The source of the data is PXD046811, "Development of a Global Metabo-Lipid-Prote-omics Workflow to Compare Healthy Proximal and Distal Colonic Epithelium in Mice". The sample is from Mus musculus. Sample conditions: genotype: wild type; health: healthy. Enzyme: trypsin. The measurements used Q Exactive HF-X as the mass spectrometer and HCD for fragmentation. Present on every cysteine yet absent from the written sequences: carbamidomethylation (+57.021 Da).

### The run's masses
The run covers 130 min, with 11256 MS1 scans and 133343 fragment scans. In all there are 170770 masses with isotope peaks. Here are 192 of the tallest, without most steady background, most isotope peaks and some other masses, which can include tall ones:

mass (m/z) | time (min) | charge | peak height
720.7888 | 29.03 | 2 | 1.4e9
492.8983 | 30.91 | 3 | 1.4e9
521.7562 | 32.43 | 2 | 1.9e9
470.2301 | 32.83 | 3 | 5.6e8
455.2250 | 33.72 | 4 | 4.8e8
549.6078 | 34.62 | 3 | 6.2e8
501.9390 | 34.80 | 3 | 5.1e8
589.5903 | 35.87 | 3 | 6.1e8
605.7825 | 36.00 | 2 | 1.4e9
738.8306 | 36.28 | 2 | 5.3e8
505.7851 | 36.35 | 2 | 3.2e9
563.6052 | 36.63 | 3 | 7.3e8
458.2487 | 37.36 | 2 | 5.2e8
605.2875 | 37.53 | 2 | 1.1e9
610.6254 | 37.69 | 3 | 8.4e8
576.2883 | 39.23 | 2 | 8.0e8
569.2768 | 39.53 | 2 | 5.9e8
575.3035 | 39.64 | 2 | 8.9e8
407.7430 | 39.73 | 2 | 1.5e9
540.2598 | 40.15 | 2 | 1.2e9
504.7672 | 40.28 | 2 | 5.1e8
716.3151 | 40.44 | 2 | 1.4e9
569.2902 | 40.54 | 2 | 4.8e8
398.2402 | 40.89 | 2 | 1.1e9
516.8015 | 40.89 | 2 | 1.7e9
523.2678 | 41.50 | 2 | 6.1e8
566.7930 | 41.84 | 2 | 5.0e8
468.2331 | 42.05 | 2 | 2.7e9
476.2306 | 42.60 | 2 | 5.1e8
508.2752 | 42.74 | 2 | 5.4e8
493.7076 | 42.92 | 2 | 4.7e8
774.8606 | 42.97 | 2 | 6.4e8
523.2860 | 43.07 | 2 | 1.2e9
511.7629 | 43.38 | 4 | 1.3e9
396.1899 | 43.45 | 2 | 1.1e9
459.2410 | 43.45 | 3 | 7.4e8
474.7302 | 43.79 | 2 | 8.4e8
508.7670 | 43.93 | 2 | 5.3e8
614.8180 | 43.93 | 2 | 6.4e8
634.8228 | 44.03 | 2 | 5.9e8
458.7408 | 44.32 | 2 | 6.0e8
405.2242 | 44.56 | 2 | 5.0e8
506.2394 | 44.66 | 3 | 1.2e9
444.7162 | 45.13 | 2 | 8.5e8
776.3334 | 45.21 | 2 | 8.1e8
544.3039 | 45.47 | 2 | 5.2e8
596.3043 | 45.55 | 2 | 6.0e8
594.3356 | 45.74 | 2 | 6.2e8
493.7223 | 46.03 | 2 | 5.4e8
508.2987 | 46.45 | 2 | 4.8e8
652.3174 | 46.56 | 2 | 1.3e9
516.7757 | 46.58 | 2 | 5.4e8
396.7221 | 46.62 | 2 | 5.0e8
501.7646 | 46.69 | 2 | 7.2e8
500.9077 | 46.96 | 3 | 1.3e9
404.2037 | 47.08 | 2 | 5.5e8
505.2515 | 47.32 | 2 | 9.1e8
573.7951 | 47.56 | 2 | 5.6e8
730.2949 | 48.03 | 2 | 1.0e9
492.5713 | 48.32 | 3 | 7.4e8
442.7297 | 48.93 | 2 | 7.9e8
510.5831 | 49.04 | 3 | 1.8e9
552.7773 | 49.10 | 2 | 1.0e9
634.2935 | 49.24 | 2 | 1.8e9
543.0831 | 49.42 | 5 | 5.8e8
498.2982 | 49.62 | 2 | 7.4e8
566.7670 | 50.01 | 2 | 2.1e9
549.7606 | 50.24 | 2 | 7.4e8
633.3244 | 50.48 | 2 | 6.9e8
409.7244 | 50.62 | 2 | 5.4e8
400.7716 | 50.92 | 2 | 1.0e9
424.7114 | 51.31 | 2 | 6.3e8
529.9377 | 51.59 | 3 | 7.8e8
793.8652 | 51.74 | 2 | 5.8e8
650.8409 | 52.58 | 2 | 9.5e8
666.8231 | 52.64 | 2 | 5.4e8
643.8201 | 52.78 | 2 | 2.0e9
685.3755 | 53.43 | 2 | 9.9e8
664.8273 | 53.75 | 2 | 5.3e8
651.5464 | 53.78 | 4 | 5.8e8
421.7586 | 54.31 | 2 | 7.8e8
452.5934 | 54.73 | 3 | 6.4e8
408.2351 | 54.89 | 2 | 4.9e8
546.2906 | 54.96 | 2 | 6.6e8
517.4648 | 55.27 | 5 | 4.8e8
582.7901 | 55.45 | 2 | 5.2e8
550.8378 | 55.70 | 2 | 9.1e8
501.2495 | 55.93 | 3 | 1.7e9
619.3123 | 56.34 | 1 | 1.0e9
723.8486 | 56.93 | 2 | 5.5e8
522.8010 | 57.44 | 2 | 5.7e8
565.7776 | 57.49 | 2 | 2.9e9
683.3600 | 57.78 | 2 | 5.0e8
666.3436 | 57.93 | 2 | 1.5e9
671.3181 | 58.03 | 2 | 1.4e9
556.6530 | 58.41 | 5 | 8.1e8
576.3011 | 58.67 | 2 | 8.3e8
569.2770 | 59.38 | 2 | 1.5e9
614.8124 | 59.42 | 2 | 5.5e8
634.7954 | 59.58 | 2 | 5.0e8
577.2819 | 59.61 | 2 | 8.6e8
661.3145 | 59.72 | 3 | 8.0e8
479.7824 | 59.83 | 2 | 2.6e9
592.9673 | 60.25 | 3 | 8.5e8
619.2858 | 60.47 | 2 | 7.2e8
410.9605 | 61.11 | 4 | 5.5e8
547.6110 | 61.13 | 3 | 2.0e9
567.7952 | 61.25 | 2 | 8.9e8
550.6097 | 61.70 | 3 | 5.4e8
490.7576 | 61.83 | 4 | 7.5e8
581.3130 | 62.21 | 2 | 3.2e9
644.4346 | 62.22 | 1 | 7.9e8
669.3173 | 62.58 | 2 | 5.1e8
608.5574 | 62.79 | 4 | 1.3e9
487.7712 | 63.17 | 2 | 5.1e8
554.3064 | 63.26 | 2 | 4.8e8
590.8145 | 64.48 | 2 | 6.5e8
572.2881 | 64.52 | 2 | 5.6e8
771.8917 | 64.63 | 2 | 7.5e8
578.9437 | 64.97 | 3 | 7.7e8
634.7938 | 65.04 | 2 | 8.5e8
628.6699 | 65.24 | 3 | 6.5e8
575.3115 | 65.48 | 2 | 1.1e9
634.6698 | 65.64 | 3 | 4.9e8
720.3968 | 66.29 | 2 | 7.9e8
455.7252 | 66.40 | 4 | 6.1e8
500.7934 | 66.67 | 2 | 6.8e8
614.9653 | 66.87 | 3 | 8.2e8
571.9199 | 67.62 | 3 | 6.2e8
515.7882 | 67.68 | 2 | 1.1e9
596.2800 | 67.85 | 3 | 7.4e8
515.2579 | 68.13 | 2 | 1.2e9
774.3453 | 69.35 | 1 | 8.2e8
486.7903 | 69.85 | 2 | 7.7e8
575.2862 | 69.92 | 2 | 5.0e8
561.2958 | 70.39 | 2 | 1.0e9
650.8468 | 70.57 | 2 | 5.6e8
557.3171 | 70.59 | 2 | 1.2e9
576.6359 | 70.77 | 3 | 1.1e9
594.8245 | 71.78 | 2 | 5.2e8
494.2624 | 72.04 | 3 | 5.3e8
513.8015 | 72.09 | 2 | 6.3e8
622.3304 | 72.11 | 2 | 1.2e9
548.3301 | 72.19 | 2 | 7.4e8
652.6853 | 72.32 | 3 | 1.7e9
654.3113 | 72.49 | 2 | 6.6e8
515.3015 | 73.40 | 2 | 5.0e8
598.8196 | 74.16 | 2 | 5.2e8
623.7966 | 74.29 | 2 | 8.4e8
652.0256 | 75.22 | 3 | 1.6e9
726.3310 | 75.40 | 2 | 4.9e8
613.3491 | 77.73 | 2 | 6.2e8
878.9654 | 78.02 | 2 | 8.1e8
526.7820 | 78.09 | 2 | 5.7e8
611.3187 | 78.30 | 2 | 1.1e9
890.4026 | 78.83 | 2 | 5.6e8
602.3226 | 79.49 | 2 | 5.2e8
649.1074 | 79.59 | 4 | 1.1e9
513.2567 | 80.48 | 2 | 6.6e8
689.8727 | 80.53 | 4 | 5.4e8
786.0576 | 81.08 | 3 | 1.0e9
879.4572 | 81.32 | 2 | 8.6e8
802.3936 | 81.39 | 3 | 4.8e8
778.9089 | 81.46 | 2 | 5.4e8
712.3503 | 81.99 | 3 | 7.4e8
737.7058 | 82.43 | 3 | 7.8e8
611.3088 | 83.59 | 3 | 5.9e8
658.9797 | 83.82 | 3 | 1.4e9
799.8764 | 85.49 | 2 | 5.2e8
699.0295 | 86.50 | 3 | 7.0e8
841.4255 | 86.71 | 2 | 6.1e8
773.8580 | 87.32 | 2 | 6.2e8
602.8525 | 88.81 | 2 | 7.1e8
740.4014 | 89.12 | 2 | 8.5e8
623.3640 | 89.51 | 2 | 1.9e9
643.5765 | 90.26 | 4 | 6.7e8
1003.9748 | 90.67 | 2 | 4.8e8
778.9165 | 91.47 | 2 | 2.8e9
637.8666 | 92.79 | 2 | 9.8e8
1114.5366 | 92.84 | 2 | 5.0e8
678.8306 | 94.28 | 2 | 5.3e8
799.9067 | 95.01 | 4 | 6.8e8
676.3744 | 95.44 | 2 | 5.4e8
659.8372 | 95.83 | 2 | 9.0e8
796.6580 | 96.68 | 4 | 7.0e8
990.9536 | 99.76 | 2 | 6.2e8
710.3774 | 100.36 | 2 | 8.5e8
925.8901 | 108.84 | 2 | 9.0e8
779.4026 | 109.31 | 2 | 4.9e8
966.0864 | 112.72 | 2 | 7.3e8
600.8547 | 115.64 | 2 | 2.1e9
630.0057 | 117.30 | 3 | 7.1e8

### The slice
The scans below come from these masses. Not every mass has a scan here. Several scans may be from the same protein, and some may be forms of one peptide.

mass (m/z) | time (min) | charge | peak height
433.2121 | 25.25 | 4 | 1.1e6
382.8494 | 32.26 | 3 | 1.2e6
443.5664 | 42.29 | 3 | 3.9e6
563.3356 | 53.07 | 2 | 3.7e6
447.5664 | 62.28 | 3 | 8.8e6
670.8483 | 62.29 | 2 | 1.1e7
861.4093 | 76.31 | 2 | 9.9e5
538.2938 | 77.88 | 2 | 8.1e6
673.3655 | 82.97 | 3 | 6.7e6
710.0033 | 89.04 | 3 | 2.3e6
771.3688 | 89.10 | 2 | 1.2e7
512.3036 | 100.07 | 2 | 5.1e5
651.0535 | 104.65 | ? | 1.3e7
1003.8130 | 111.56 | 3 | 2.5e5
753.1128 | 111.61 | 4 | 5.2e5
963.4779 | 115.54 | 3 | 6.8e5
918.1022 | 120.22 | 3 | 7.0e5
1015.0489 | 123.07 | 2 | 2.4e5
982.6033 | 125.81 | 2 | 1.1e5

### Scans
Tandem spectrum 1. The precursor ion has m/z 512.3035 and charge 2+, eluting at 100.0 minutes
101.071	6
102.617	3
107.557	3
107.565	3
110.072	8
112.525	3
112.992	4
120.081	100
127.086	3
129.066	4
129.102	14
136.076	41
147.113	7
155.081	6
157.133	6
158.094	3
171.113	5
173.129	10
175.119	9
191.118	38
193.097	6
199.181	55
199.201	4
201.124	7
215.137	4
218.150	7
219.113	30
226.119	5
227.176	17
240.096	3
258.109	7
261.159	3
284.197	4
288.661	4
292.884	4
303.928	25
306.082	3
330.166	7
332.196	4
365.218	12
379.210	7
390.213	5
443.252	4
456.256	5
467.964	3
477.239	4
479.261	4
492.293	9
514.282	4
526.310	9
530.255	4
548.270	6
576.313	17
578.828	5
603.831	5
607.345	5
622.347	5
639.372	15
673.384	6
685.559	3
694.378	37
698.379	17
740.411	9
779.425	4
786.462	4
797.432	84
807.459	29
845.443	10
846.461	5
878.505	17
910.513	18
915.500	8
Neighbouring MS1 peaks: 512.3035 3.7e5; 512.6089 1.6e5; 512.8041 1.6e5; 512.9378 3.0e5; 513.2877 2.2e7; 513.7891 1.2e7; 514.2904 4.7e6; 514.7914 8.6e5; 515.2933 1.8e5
Assigned peaks:
| m/z | ion |
|---|---|
| 175.12 | y(1) +R |
| 379.21 | y(3) +FG |
| 492.29 | y(4) +L |
| 740.41 | y(6) +TF |
| 797.43 | y(7) +G |
| 910.51 | y(8) +L |
| 227.18 | b(2) +IL |
| 284.20 | b(3) +G |
| 158.09 | y(1)-NH3 |
| 779.43 | y(7)-H2O |
| 390.21 | y(7)-H2O^2 |
| 199.18 | a(2) |
| 171.11 | int LG |
| 261.16 | int FL |
| 120.08 | Imm-F |
Best candidate: ILGTFLFGR
Confidence in the match: very high
Other possibilities: none found
Protein: Ankyrin repeat and IBR domain-containing protein 1 (Ankib1, Q6ZPS6)
Looks chimeric with: FAISELFAK (2+, m/z 513.29): y(1) 147.11, y(2) 218.15, b(2) 219.11, b(3) 332.20, y(3) 365.22, b(5) 548.27, y(5) 607.35, y(6) 694.38, y(7) 807.46, y(8) 878.51

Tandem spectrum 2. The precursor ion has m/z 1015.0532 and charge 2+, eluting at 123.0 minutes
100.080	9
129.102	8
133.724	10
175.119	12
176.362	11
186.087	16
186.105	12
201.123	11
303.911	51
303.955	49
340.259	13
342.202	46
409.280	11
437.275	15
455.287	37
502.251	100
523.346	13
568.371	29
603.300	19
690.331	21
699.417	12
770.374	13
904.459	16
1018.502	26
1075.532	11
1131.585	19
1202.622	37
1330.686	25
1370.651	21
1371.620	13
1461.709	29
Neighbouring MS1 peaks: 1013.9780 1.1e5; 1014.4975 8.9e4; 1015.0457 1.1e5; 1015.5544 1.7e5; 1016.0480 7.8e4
Assigned peaks:
| m/z | ion |
|---|---|
| 502.25 | y(4) |
| 603.30 | y(5) +T |
| 690.33 | y(6) +S |
| 904.46 | y(8) +TL |
| 1018.50 | y(9) +N |
| 1131.59 | y(10) +L |
| 1202.62 | y(11) +A |
| 1330.69 | y(12) +Q |
| 1461.71 | y(13) +M |
| 342.20 | b(3) +EVL |
| 455.29 | b(4) +L |
| 568.37 | b(5) +L |
| 699.42 | b(6) +M |
| 129.10 | y(1)-H2O |
| 437.28 | b(4)-H2O |
| 201.12 | a(2) |
| 340.26 | int LLL |
Best candidate: EVLLLMQALNTLSTPEEK
Confidence in the match: very high
Other possibilities: none found
Protein: Gamma-taxilin (Txlng, Q8BHN1)

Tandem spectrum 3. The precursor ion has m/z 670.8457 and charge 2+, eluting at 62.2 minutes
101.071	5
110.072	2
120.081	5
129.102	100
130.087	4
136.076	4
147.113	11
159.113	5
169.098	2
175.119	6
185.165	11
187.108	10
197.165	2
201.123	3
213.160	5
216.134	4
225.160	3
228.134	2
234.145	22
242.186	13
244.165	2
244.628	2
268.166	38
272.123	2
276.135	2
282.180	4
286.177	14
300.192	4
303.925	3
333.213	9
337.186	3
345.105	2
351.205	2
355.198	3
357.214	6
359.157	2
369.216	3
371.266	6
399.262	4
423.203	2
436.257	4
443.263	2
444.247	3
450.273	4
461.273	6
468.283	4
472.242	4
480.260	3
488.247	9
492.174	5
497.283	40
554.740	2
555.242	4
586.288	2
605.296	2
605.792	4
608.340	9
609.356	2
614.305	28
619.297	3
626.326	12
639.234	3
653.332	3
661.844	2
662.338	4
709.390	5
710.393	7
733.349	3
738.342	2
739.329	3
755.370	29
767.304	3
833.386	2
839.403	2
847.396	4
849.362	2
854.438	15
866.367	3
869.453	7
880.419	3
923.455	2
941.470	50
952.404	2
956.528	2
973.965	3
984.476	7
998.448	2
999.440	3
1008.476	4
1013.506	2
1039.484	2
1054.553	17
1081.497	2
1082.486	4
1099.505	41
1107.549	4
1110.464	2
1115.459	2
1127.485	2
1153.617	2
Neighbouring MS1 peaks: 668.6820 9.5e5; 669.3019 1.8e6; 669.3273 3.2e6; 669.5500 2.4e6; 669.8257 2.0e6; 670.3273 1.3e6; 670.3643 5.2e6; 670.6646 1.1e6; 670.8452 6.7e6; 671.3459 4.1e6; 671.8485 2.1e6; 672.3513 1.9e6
Assigned peaks:
| m/z | ion |
|---|---|
| 147.11 | y(1) +K |
| 234.15 | y(2) +S |
| 333.21 | y(3) +V |
| 461.27 | y(4) +Q |
| 608.34 | y(5) +F |
| 869.45 | y(7) +NF |
| 984.48 | y(8) +D |
| 1099.51 | y(9) +D |
| 614.31 | y(10)^2 +K |
| 242.19 | b(2) +LK |
| 357.21 | b(3) +D |
| 472.24 | b(4) +D |
| 586.29 | b(5) +N |
| 733.35 | b(6) +F |
| 880.42 | b(7) +F |
| 1008.48 | b(8) +Q |
| 1107.55 | b(9) +V |
| 129.10 | y(1)-H2O |
| 130.09 | y(1)-NH3 |
| 216.13 | y(2)-H2O |
| 443.26 | y(4)-H2O |
| 444.25 | y(4)-NH3 |
| 1081.50 | y(9)-H2O |
| 1082.49 | y(9)-NH3 |
| 605.30 | y(10)-H2O^2 |
| 605.79 | y(10)-NH3^2 |
| 225.16 | b(2)-NH3 |
| 661.84 | prec-H2O^2 |
| 662.34 | prec-NH3^2 |
| 345.11 | int DDN |
| 359.16 | int KDD |
| 423.20 | int FFQ |
| 492.17 | int DDNF |
| 101.07 | Imm-Q |
| 120.08 | Imm-F |
Best candidate: LKDDNFFQVSK
Confidence in the match: very high
Other possibilities: none found
Protein: Riboflavin kinase (Rfk, Q8CFV9)
Looks chimeric with: VSVISVEEPPQR (2+, m/z 670.36): y(1) 175.12, b(2) 187.11, b(3) 286.18, b(4) 399.26, y(4) 497.28, y(5) 626.33, y(6) 755.37, y(7) 854.44, y(8) 941.47, y(9) 1054.55, y(10) 1153.62

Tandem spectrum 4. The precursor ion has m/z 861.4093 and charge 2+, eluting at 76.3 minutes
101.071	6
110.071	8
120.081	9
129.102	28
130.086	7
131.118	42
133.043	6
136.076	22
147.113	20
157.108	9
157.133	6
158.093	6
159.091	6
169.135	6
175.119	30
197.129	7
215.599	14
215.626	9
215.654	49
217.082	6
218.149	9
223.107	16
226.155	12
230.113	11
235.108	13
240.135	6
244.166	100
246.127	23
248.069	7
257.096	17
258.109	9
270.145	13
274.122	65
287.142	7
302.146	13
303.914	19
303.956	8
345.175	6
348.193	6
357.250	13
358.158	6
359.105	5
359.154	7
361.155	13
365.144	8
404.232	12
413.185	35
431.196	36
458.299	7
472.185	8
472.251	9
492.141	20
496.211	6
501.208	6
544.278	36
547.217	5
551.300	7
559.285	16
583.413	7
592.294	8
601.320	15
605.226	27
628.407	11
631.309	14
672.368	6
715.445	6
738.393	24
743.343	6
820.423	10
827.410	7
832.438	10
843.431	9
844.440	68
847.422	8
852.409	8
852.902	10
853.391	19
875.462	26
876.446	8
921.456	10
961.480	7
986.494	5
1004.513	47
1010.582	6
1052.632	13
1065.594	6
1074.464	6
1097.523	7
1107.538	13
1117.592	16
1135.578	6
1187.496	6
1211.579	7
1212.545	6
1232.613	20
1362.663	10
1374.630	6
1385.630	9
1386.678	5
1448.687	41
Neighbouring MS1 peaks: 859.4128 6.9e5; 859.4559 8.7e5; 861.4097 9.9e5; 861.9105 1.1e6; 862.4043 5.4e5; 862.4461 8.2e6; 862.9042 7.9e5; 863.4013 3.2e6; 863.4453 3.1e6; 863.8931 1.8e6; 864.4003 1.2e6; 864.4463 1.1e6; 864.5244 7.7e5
Assigned peaks:
| m/z | ion |
|---|---|
| 147.11 | y(1) +K |
| 244.17 | y(2) +P |
| 357.25 | y(3) +I |
| 458.30 | y(4) +T |
| 628.41 | y(6) +GL |
| 715.45 | y(7) +S |
| 875.46 | y(8) +C |
| 1004.51 | y(9) +E |
| 1117.59 | y(10) +I |
| 1232.61 | y(11) +D |
| 1448.69 | y(13) +SE |
| 274.12 | b(2) +IC |
| 361.16 | b(3) +S |
| 605.23 | b(5) +ED |
| 129.10 | y(1)-H2O |
| 130.09 | y(1)-NH3 |
| 226.16 | y(2)-H2O |
| 986.49 | y(9)-H2O |
| 472.19 | b(4)-H2O |
| 246.13 | a(2) |
| 852.41 | prec-H2O^2 |
| 852.90 | prec-NH3^2 |
| 492.14 | int CSED |
| 133.04 | Imm-C(cam) |
Best candidate: ICSEDIECSGLTIPK
Confidence in the match: very high
Other possibilities: none found
Protein: Plakophilin-1 (Pkp1, P97350)

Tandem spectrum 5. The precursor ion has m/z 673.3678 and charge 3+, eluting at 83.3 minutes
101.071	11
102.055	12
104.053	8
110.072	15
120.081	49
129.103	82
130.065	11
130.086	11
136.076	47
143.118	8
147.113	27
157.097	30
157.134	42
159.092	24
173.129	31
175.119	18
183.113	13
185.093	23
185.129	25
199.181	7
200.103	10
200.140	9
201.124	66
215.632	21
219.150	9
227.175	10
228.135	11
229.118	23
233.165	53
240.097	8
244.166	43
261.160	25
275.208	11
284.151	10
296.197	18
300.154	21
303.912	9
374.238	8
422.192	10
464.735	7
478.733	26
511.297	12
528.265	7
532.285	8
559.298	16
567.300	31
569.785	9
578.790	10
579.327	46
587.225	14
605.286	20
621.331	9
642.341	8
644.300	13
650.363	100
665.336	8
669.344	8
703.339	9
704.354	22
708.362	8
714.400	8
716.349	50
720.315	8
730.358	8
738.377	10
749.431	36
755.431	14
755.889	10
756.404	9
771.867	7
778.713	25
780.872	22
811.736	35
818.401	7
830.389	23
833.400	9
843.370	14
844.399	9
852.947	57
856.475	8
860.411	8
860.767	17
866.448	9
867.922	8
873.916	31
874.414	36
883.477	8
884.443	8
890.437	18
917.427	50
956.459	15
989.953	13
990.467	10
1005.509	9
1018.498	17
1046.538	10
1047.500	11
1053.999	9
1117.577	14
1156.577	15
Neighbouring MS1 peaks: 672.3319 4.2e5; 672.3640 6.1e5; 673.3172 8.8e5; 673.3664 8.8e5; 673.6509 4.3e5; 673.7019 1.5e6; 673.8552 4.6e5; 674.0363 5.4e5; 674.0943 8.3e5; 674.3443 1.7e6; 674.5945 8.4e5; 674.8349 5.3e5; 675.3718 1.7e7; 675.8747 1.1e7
Assigned peaks:
| m/z | ion |
|---|---|
| 175.12 | y(1) +R |
| 579.33 | y(5) |
| 650.36 | y(6) +A |
| 749.43 | y(7) +V |
| 755.89 | y(15)^2 |
| 852.95 | y(17)^2 +PP |
| 201.12 | b(2) +LS |
| 1156.58 | b(12) |
| 578.79 | b(12)^2 |
| 183.11 | b(2)-H2O |
| 296.20 | b(3)-H2O |
| 756.40 | b(7)-H2O |
| 569.79 | b(12)-H2O^2 |
| 173.13 | a(2) |
| 200.10 | int AGA |
| 228.14 | int VAG |
| 102.06 | Imm-E |
| 110.07 | Imm-H |
| 136.08 | Imm-Y |
Best candidate: LSLPPHEGPGGNLVAGALYR
Confidence in the match: high
Other possibilities: none found
Protein: Dynactin subunit 1 (Dctn1, O08788)

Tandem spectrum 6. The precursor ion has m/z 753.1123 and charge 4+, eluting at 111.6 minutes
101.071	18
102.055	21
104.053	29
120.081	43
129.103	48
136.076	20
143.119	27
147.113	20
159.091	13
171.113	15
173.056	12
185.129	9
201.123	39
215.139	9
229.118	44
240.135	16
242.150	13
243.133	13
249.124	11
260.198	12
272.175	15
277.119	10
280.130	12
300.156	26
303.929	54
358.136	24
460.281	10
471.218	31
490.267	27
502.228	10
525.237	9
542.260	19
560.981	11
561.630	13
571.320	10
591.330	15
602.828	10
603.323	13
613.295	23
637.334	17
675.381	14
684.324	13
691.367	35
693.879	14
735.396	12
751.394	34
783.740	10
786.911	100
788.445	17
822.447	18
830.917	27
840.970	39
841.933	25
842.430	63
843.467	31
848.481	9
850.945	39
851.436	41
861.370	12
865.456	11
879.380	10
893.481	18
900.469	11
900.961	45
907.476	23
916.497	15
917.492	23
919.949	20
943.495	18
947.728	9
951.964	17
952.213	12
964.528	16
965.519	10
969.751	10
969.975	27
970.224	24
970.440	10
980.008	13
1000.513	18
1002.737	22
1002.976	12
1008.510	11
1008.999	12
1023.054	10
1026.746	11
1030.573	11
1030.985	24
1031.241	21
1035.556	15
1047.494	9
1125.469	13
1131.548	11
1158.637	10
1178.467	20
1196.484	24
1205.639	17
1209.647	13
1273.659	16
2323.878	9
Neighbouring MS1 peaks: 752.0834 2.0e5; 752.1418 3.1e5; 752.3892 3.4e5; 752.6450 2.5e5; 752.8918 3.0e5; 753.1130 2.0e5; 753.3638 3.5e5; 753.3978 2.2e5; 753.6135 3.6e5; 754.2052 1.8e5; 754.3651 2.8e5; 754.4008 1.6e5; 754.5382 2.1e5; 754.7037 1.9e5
Assigned peaks:
| m/z | ion |
|---|---|
| 147.11 | y(1) +K |
| 260.20 | y(2) +L |
| 460.28 | y(4) +AE |
| 788.45 | y(7) +AEK |
| 917.49 | y(8) +E |
| 1030.57 | y(9) +L |
| 1158.64 | y(10) +Q |
| 1273.66 | y(11) +D |
| 637.33 | y(11)^2 |
| 693.88 | y(12)^2 +I |
| 751.39 | y(13)^2 +D |
| 786.91 | y(14)^2 +A |
| 850.95 | y(15)^2 +Q |
| 907.48 | y(16)^2 +L |
| 1000.51 | y(18)^2 +DA |
| 879.38 | b(7) |
| 1196.48 | b(10) +MDA |
| 129.10 | y(1)-H2O |
| 900.47 | y(8)-NH3 |
| 571.32 | y(10)-NH3^2 |
| 841.93 | y(15)-H2O^2 |
| 842.43 | y(15)-NH3^2 |
| 240.14 | b(2)-H2O |
| 502.23 | b(4)-H2O |
| 861.37 | b(7)-H2O |
| 1178.47 | b(10)-H2O |
| 102.06 | a(1) |
| 300.16 | int DAL |
| 101.07 | Imm-Q |
| 104.05 | Imm-M |
| 120.08 | Imm-F |
Best candidate: EKDFEETMDALQADIDQLEAEKAELK
Confidence in the match: very high
Other possibilities: none found
Protein: Dynactin subunit 1 (Dctn1, O08788)

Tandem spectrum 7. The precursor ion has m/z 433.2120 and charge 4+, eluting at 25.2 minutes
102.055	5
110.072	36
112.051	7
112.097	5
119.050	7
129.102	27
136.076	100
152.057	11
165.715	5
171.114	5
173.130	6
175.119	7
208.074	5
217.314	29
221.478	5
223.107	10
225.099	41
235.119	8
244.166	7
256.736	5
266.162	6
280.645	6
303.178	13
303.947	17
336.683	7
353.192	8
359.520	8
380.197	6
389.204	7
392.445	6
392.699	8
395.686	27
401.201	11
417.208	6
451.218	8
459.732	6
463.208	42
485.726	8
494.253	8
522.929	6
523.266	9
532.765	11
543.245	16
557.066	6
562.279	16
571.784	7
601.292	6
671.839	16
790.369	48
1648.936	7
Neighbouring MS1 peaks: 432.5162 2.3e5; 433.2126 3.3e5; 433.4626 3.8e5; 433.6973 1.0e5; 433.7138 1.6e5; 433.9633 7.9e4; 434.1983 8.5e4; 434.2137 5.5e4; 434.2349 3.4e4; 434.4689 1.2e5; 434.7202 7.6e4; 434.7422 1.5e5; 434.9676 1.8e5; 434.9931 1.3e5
Assigned peaks:
| m/z | ion |
|---|---|
| 175.12 | y(1) +R |
| 303.18 | y(2) +Q |
| 463.21 | y(3) +C |
| 562.28 | y(4) +V |
| 790.37 | y(6) +PM |
| 395.69 | y(6)^2 |
| 459.73 | y(7)^2 +K |
| 571.78 | y(9)^2 +SH |
| 671.84 | y(11)^2 +TV |
| 522.93 | y(13)^3 +SH |
| 392.45 | y(13)^4 |
| 451.22 | y(7)-NH3^2 |
| 223.11 | a(2) |
| 225.10 | int SH |
| 266.16 | int HK |
| 353.19 | int SHK |
| 494.25 | int HKPM |
| 110.07 | Imm-H |
| 136.08 | Imm-Y |
| 392.70 | y(13)^4+i |
| 523.27 | y(13)^3+i |
Best candidate: YSHTVSHKPMVCQR
Confidence in the match: very high
Other possibilities: none found
Protein: UPF0461 protein C5orf24 homolog (Q80X32)

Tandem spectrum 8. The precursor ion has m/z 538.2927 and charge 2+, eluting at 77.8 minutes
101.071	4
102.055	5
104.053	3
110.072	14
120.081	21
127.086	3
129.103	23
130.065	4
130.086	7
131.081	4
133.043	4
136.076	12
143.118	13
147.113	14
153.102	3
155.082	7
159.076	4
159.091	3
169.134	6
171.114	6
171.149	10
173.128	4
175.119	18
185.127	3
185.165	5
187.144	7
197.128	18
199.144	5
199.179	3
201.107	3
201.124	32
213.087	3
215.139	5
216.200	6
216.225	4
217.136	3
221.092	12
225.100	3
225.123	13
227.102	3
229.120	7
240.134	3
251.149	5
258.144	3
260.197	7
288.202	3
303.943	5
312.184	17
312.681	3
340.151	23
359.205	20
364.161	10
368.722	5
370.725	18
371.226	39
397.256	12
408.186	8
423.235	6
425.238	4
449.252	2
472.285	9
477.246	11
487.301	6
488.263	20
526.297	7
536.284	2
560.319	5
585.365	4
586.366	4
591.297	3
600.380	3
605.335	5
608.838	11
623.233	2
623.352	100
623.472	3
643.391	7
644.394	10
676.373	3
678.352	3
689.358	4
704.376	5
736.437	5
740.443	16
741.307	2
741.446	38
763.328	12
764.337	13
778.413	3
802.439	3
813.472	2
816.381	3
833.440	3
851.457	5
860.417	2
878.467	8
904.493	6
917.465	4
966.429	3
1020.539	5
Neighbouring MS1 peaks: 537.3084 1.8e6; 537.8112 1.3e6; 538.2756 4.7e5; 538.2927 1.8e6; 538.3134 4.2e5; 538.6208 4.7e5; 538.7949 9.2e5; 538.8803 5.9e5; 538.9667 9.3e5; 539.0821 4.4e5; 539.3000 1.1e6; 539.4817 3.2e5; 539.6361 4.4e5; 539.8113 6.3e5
Assigned peaks:
| m/z | ion |
|---|---|
| 147.11 | y(1) +K |
| 260.20 | y(2) +L |
| 397.26 | y(3) +H |
| 526.30 | y(4) +E |
| 623.35 | y(5) +P |
| 736.44 | y(6) +L |
| 368.72 | y(6)^2 |
| 851.46 | y(7) +D |
| 225.12 | b(2) +[Gln->pyro-Glu]-QL |
| 340.15 | b(3) +D |
| 129.10 | y(1)-H2O |
| 130.09 | y(1)-NH3 |
| 605.34 | y(5)-H2O |
| 197.13 | a(2) |
| 364.16 | int PEH |
| 477.25 | int LPEH |
| 101.07 | Imm-Q |
| 102.06 | Imm-E |
| 110.07 | Imm-H |
Best candidate: [Gln->pyro-Glu]-QLDLPEHLK
Confidence in the match: very high
Other possibilities: none found
Protein: Riboflavin kinase (Rfk, Q8CFV9)
Looks chimeric with: YGLPGVAQLR (2+, m/z 537.31): y(1) 175.12, b(2) 221.09, y(2) 288.20, y(4) 487.30, y(5) 586.37, y(6) 643.39, y(7) 740.44

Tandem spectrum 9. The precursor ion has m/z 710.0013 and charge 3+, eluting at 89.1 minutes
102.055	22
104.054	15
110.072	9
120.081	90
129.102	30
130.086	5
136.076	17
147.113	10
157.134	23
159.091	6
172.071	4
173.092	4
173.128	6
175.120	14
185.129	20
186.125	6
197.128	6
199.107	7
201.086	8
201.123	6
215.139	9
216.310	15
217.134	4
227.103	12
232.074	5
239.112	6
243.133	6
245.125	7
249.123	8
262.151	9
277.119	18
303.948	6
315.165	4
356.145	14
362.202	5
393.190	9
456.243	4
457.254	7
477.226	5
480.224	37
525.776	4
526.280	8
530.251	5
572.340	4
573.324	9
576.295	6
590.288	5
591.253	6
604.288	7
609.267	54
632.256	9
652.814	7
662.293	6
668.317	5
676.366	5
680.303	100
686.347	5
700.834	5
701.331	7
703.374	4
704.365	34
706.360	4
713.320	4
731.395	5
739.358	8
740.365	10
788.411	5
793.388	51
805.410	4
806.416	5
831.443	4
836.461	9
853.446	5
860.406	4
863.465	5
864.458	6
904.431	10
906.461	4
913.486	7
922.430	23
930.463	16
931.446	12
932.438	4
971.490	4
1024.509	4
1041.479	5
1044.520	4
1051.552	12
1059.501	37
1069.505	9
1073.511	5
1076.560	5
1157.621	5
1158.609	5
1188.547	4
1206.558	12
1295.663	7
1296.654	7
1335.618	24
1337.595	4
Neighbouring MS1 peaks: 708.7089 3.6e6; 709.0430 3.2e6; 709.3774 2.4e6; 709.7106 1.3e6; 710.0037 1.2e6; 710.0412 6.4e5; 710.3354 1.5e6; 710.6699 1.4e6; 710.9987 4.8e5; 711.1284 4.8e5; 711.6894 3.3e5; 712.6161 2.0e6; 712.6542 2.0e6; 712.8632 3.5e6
Assigned peaks:
| m/z | ion |
|---|---|
| 175.12 | y(1) +R |
| 262.15 | y(2) +S |
| 393.19 | y(3) +M |
| 480.22 | y(4) +S |
| 609.27 | y(5) +E |
| 680.30 | y(6) +A |
| 793.39 | y(7) +I |
| 922.43 | y(8) +E |
| 1069.51 | y(9) +F |
| 573.32 | b(5) |
| 704.37 | b(6) +M |
| 930.46 | b(8) +PE |
| 1059.50 | b(9) +E |
| 530.25 | b(9)^2 |
| 1206.56 | b(10) +F |
| 1335.62 | b(11) +E |
| 668.32 | b(11)^2 |
| 245.13 | y(2)-NH3 |
| 591.25 | y(5)-H2O |
| 662.29 | y(6)-H2O |
| 904.43 | y(8)-H2O |
| 686.35 | b(6)-H2O |
| 1188.55 | b(10)-H2O |
| 676.37 | a(6) |
| 157.13 | int IA-CO |
| 173.09 | int AE-CO |
| 185.13 | int IA |
| 197.13 | int LT-H2O |
| 199.11 | int PE-CO |
| 201.09 | int AE |
| 215.14 | int LT |
| 227.10 | int PE |
| 243.13 | int EI |
| 249.12 | int EF-CO |
| 277.12 | int EF |
| 356.15 | int PEE |
| 632.26 | int PEEFE |
| 102.06 | Imm-E |
| 104.05 | Imm-M |
| 120.08 | Imm-F |
Best candidate: KLTTEMPEEFEIAESMSR
Confidence in the match: very high
Other possibilities: none found
Protein: Tight junction protein ZO-3 (Tjp3, Q9QXY1)

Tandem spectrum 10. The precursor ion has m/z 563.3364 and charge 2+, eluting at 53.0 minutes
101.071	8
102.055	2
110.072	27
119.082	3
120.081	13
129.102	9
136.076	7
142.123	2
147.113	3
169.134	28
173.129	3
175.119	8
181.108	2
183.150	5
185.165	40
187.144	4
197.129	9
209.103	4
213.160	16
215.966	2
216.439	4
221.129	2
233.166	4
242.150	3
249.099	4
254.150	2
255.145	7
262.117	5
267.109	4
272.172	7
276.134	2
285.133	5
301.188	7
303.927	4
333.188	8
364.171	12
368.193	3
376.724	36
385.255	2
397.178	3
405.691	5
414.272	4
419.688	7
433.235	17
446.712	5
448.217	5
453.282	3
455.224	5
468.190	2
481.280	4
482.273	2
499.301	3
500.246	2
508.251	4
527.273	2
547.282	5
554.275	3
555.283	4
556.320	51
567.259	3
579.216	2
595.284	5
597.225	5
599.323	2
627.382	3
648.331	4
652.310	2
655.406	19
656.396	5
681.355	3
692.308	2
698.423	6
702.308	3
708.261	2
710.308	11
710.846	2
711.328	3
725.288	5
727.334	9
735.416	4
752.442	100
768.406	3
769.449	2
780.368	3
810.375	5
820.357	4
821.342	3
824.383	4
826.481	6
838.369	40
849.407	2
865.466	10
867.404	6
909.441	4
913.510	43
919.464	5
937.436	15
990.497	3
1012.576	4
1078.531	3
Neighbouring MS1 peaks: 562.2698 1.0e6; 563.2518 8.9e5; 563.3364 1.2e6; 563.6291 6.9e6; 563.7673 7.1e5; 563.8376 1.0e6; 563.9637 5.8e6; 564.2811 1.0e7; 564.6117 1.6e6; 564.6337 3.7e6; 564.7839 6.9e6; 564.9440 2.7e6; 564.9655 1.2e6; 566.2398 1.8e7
Assigned peaks:
| m/z | ion |
|---|---|
| 147.11 | y(1) +K |
| 301.19 | y(3) +GP |
| 414.27 | y(4) +I |
| 627.38 | y(6) +NV |
| 698.42 | y(7) +A |
| 769.45 | y(8) +A |
| 826.48 | y(9) +G |
| 913.51 | y(10) +S |
| 1012.58 | y(11) +V |
| 213.16 | b(2) +IV |
| 129.10 | y(1)-H2O |
| 376.72 | y(8)-NH3^2 |
| 481.28 | b(6)-H2O |
| 185.17 | a(2) |
Best candidate: IVSGAANVIGPK
Confidence in the match: very high
Other possibilities: none found
Protein: Protein FAM3A (Fam3a, Q9D8T0)

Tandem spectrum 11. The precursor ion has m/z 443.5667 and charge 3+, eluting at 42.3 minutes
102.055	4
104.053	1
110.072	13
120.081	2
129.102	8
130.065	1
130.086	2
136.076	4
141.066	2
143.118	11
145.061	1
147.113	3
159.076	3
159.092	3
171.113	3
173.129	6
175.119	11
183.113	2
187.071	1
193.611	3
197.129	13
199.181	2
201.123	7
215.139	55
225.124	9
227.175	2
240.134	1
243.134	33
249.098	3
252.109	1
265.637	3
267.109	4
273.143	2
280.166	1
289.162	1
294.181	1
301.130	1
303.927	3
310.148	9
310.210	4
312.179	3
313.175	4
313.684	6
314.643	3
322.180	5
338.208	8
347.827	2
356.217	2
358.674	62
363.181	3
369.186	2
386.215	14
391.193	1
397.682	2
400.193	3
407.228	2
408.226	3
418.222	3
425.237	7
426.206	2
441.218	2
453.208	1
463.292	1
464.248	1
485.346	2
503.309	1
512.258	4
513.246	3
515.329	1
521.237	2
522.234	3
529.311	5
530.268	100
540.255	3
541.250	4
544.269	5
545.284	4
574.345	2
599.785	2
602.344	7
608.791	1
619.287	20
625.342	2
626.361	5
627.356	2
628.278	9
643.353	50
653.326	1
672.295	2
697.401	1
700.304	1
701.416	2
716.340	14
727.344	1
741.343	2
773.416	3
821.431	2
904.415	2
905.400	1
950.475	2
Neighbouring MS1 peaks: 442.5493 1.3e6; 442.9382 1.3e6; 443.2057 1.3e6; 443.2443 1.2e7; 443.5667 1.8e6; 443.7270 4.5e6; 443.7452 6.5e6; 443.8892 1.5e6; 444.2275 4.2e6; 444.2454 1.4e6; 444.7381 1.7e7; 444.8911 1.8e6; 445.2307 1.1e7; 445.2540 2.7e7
Assigned peaks:
| m/z | ion |
|---|---|
| 175.12 | y(1) +R |
| 541.25 | y(5) |
| 628.28 | y(6) +S |
| 314.64 | y(6)^2 |
| 727.34 | y(7) +V |
| 418.22 | b(4) |
| 602.34 | b(6) +IA |
| 701.42 | b(7) +V |
| 950.48 | y(10)-H2O |
| 386.22 | b(8)-NH3^2 |
| 574.35 | a(6) |
| 110.07 | Imm-H |
| 120.08 | Imm-F |
Best candidate: RGFGIAVSGGHDR
Confidence in the match: high
Other possibilities: none found
Protein: Tight junction protein ZO-3 (Tjp3, Q9QXY1)

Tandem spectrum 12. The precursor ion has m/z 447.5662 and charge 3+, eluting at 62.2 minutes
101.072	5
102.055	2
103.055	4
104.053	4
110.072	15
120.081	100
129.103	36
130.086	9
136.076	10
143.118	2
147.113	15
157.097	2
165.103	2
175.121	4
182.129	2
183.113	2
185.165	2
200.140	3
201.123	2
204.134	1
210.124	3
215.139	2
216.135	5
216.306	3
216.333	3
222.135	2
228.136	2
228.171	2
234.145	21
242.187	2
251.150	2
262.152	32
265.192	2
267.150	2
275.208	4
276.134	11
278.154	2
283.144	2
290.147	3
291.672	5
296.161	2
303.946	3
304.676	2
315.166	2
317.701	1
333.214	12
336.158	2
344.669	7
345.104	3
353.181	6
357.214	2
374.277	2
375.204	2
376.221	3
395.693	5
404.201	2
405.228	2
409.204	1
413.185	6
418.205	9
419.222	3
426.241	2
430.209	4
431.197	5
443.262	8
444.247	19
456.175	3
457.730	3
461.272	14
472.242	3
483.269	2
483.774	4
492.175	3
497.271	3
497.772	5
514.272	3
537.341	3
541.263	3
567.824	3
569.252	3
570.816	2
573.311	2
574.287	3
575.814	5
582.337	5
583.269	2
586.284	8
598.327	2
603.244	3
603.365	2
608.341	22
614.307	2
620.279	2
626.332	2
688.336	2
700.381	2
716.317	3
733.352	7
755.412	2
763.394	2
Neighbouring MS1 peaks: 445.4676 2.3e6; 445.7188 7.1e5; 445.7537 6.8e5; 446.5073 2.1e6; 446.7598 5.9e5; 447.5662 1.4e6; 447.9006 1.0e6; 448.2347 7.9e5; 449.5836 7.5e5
The same neutral mass as scan 3, in a different charge state and at about the same time. Recurring here: scan 3's b(5), b(6), y(1), y(2), y(3), y(4), y(5) and y(10)^2.
Assigned peaks:
| m/z | ion |
|---|---|
| 147.11 | y(1) +K |
| 234.15 | y(2) +S |
| 333.21 | y(3) +V |
| 461.27 | y(4) +Q |
| 608.34 | y(5) +F |
| 304.68 | y(5)^2 |
| 755.41 | y(6) +F |
| 614.31 | y(10)^2 |
| 242.19 | b(2) +LK |
| 357.21 | b(3) +D |
| 472.24 | b(4) +D |
| 586.28 | b(5) +N |
| 733.35 | b(6) +F |
| 129.10 | y(1)-H2O |
| 130.09 | y(1)-NH3 |
| 216.14 | y(2)-H2O |
| 443.26 | y(4)-H2O |
| 444.25 | y(4)-NH3 |
| 222.14 | y(4)-H2O^2 |
| 296.16 | y(5)-NH3^2 |
| 569.25 | b(5)-NH3 |
| 200.14 | int QV-CO |
| 228.14 | int QV |
| 276.13 | int FQ |
| 315.17 | int QVS |
| 345.10 | int DDN |
| 375.20 | int FQV |
| 492.18 | int DDNF |
| 101.07 | Imm-Q |
| 120.08 | Imm-F |
Best candidate: LKDDNFFQVSK
Confidence in the match: very high
Other possibilities: none found
Protein: Riboflavin kinase (Rfk, Q8CFV9)

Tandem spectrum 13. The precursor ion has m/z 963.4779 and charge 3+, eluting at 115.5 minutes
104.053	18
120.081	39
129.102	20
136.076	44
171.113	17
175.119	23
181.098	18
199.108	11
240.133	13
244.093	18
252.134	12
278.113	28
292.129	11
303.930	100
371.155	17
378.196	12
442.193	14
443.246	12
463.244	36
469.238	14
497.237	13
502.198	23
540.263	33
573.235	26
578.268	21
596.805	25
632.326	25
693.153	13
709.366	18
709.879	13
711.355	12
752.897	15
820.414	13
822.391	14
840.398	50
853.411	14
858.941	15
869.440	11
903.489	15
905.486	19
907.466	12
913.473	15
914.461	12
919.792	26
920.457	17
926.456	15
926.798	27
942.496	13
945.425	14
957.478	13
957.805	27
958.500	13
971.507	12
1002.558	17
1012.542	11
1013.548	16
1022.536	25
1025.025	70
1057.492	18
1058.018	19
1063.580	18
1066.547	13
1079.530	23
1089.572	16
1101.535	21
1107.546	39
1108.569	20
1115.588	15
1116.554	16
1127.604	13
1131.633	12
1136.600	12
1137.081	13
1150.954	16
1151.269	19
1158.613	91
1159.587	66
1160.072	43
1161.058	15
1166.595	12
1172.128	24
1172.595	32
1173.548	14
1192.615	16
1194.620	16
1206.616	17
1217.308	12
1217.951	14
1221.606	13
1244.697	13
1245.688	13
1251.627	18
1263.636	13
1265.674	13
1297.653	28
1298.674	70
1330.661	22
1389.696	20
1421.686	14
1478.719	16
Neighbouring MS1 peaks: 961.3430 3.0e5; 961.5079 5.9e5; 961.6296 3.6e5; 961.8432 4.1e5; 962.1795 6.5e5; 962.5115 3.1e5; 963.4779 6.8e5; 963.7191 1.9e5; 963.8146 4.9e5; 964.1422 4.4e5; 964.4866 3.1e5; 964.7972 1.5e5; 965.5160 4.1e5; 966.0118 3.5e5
Assigned peaks:
| m/z | ion |
|---|---|
| 463.24 | y(3) +CRK |
| 578.27 | y(4) +D |
| 905.49 | y(7) +TLL |
| 1107.55 | y(9) +SD |
| 1206.62 | y(10) +V |
| 1421.69 | y(12) +SQ |
| 711.36 | y(12)^2 |
| 1478.72 | y(13) +G |
| 1025.03 | y(19)^2 |
| 1158.61 | y(22)^2 +PGI |
| 1251.63 | y(24)^2 +DA |
| 1330.66 | y(26)^2 +GT |
| 502.20 | b(5) |
| 573.24 | b(6) +A |
| 840.40 | b(9) +PGI |
| 1079.53 | b(12) +PAA |
| 1192.62 | b(13) +L |
| 1263.64 | b(14) +A |
| 129.10 | y(1)-H2O |
| 822.39 | b(9)-H2O |
| 957.48 | prec-H2O^3 |
| 957.81 | prec-NH3^3 |
| 240.13 | int PAA |
| 292.13 | int FGS |
| 371.16 | int PGTD |
| 442.19 | int PGTDA |
| 443.25 | int DTLL |
| 104.05 | Imm-M |
| 120.08 | Imm-F |
Best candidate: MPGTDAPGIPAALAFGSQVSDTLLDCRK
Confidence in the match: very high
Other possibilities: none found
Protein: Dynactin subunit 1 (Dctn1, O08788)

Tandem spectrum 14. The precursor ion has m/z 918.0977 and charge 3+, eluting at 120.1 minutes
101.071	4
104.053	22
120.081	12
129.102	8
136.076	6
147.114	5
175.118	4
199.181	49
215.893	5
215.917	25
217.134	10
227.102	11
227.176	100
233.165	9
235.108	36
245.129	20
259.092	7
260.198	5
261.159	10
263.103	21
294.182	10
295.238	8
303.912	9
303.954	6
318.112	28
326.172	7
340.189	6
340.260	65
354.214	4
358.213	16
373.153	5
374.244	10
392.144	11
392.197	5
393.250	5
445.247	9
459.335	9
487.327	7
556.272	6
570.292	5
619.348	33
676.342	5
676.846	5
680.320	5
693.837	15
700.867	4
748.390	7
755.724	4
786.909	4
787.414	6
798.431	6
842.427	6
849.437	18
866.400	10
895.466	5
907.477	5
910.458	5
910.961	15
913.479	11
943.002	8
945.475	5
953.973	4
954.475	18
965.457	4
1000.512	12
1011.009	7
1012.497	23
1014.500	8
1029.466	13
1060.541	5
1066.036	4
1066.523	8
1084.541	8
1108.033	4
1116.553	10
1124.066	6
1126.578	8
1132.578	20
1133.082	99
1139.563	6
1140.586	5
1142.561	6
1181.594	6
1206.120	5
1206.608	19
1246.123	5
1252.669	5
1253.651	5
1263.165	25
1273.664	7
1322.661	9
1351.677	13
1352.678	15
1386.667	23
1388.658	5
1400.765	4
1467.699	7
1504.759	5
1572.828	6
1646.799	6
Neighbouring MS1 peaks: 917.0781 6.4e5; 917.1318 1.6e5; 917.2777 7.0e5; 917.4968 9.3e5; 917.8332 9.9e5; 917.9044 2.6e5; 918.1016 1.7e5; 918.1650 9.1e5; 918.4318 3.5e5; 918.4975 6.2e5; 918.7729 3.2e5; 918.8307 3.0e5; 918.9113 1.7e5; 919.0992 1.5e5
Relative to scan 6, the neutral mass is about 257.15 Da lighter. Shared peaks include scan 6's y(1), y(2), y(11), y(14)^2, y(16)^2 and y(18)^2.
Assigned peaks:
| m/z | ion |
|---|---|
| 147.11 | y(1) +K |
| 260.20 | y(2) +L |
| 1273.66 | y(11) |
| 1572.83 | y(14) +ADI |
| 786.91 | y(14)^2 |
| 907.48 | y(16)^2 +LQ |
| 943.00 | y(17)^2 +A |
| 1000.51 | y(18)^2 +D |
| 1066.04 | y(19)^2 +M |
| 1116.55 | y(20)^2 +T |
| 263.10 | b(2) +DF |
| 392.14 | b(3) +E |
| 129.10 | y(1)-H2O |
| 842.43 | y(15)-NH3^2 |
| 1108.03 | y(20)-NH3^2 |
| 235.11 | a(2) |
| 101.07 | Imm-Q |
| 104.05 | Imm-M |
| 120.08 | Imm-F |
| 787.41 | y(14)^2+i |
Best candidate: DFEETMDALQADIDQLEAEKAELK
Confidence in the match: high
Other possibilities: none found
Protein: Dynactin subunit 1 (Dctn1, O08788)
Looks chimeric with: ADMMPFLYWNM[Oxidation]MLR (2+, m/z 917.91): y(1) 175.12, b(3) 318.11, y(5) 680.32, y(6) 866.40, y(7) 1029.47, y(10) 1386.67

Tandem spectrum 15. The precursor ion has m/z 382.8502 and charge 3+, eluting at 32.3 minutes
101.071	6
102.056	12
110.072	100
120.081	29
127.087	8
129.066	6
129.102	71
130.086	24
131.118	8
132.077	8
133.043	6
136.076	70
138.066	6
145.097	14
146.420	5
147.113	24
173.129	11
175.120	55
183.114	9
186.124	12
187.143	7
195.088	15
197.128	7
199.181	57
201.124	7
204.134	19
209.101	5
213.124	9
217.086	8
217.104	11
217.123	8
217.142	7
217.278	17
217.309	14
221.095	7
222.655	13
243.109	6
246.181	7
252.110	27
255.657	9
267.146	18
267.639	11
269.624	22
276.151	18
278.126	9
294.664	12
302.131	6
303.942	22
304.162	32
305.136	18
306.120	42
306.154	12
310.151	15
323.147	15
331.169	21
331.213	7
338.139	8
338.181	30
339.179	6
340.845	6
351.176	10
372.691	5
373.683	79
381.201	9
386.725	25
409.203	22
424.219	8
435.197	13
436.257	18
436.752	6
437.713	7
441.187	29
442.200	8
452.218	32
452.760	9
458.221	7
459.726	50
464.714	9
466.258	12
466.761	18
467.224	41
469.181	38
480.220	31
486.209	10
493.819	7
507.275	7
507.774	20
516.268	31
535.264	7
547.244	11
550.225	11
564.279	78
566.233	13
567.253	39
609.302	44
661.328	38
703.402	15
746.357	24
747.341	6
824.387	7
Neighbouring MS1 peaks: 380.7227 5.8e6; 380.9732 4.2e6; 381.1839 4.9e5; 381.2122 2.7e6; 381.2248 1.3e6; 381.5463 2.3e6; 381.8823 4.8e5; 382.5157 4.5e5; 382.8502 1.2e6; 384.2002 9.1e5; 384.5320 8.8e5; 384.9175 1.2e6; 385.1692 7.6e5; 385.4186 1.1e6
Assigned peaks:
| m/z | ion |
|---|---|
| 175.12 | y(1) +R |
| 304.16 | y(2) +E |
| 467.22 | y(3) +Y |
| 564.28 | y(4) +P |
| 661.33 | y(5) +P |
| 331.17 | y(5)^2 |
| 824.39 | y(6) +Y |
| 323.15 | b(3) +QGH |
| 486.21 | b(4) +Y |
| 547.24 | y(4)-NH3 |
| 305.14 | b(3)-H2O |
| 306.12 | b(3)-NH3 |
| 469.18 | b(4)-NH3 |
| 566.23 | b(5)-NH3 |
| 101.07 | a(1) |
| 102.06 | Imm-E |
| 110.07 | Imm-H |
| 136.08 | Imm-Y |
Best candidate: QGHYPPYER
Confidence in the match: very high
Other possibilities: none found
Protein: Tight junction protein ZO-3 (Tjp3, Q9QXY1)

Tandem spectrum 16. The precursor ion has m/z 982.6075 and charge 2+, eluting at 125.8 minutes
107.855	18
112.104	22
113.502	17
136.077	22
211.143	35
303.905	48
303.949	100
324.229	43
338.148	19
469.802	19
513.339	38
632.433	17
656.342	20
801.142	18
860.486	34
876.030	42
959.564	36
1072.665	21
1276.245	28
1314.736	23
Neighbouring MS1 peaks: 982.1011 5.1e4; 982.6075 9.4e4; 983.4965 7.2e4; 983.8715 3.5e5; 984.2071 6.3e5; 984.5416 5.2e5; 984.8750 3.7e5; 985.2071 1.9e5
Assigned peaks:
| m/z | ion |
|---|---|
| 513.34 | y(5) |
| 860.49 | y(8) +FAE |
| 959.56 | y(9) +V |
| 1314.74 | y(12) +NQL |
| 876.03 | y(16)^2 |
| 324.23 | int PLL |
Best candidate: LVPLLLNQLVFAEPVAVK isolated at M+1
Confidence in the match: high
Other possibilities: none found

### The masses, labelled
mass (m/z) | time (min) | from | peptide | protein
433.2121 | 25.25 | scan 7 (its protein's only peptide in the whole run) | YSHTVSHKPMVCQR | UPF0461 protein C5orf24 homolog (Q80X32) (rests on one peptide)
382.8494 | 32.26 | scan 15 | QGHYPPYER | Tjp3
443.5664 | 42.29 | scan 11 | RGFGIAVSGGHDR | Tjp3
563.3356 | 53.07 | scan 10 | IVSGAANVIGPK | Fam3a
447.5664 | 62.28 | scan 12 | LKDDNFFQVSK | Rfk
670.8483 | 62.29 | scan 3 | LKDDNFFQVSK | Rfk
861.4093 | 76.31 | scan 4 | ICSEDIECSGLTIPK | Pkp1
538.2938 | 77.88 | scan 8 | [Gln->pyro-Glu]-QLDLPEHLK | Rfk
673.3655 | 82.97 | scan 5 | LSLPPHEGPGGNLVAGALYR | Dctn1
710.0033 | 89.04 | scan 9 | KLTTEMPEEFEIAESMSR | Tjp3
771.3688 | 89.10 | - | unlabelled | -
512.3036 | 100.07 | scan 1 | ILGTFLFGR | Ankib1
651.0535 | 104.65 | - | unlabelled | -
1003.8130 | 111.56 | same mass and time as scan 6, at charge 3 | EKDFEETMDALQADIDQLEAEKAELK | Dctn1
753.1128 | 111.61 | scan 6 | EKDFEETMDALQADIDQLEAEKAELK | Dctn1
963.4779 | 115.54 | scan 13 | MPGTDAPGIPAALAFGSQVSDTLLDCRK | Dctn1
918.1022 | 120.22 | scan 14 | DFEETMDALQADIDQLEAEKAELK | Dctn1
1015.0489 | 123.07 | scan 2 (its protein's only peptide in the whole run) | EVLLLMQALNTLSTPEEK | Txlng (rests on one peptide)
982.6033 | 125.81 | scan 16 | LVPLLLNQLVFAEPVAVK isolated at M+1 | -

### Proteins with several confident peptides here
- Scans 3, 8 and 12: 2 peptides of Riboflavin kinase (Rfk, Q8CFV9). These scans cover residues 129-148 of its 155 residues.
- Scans 5, 6, 13 and 14: 4 peptides of Dynactin subunit 1 (Dctn1, O08788). These scans cover residues 805-832, 1009-1034 and 1134-1153 of its 1281 residues.
- Scans 9, 11 and 15: 3 peptides of Tight junction protein ZO-3 (Tjp3, Q9QXY1). These scans cover residues 20-32, 594-602 and 627-644 of its 905 residues.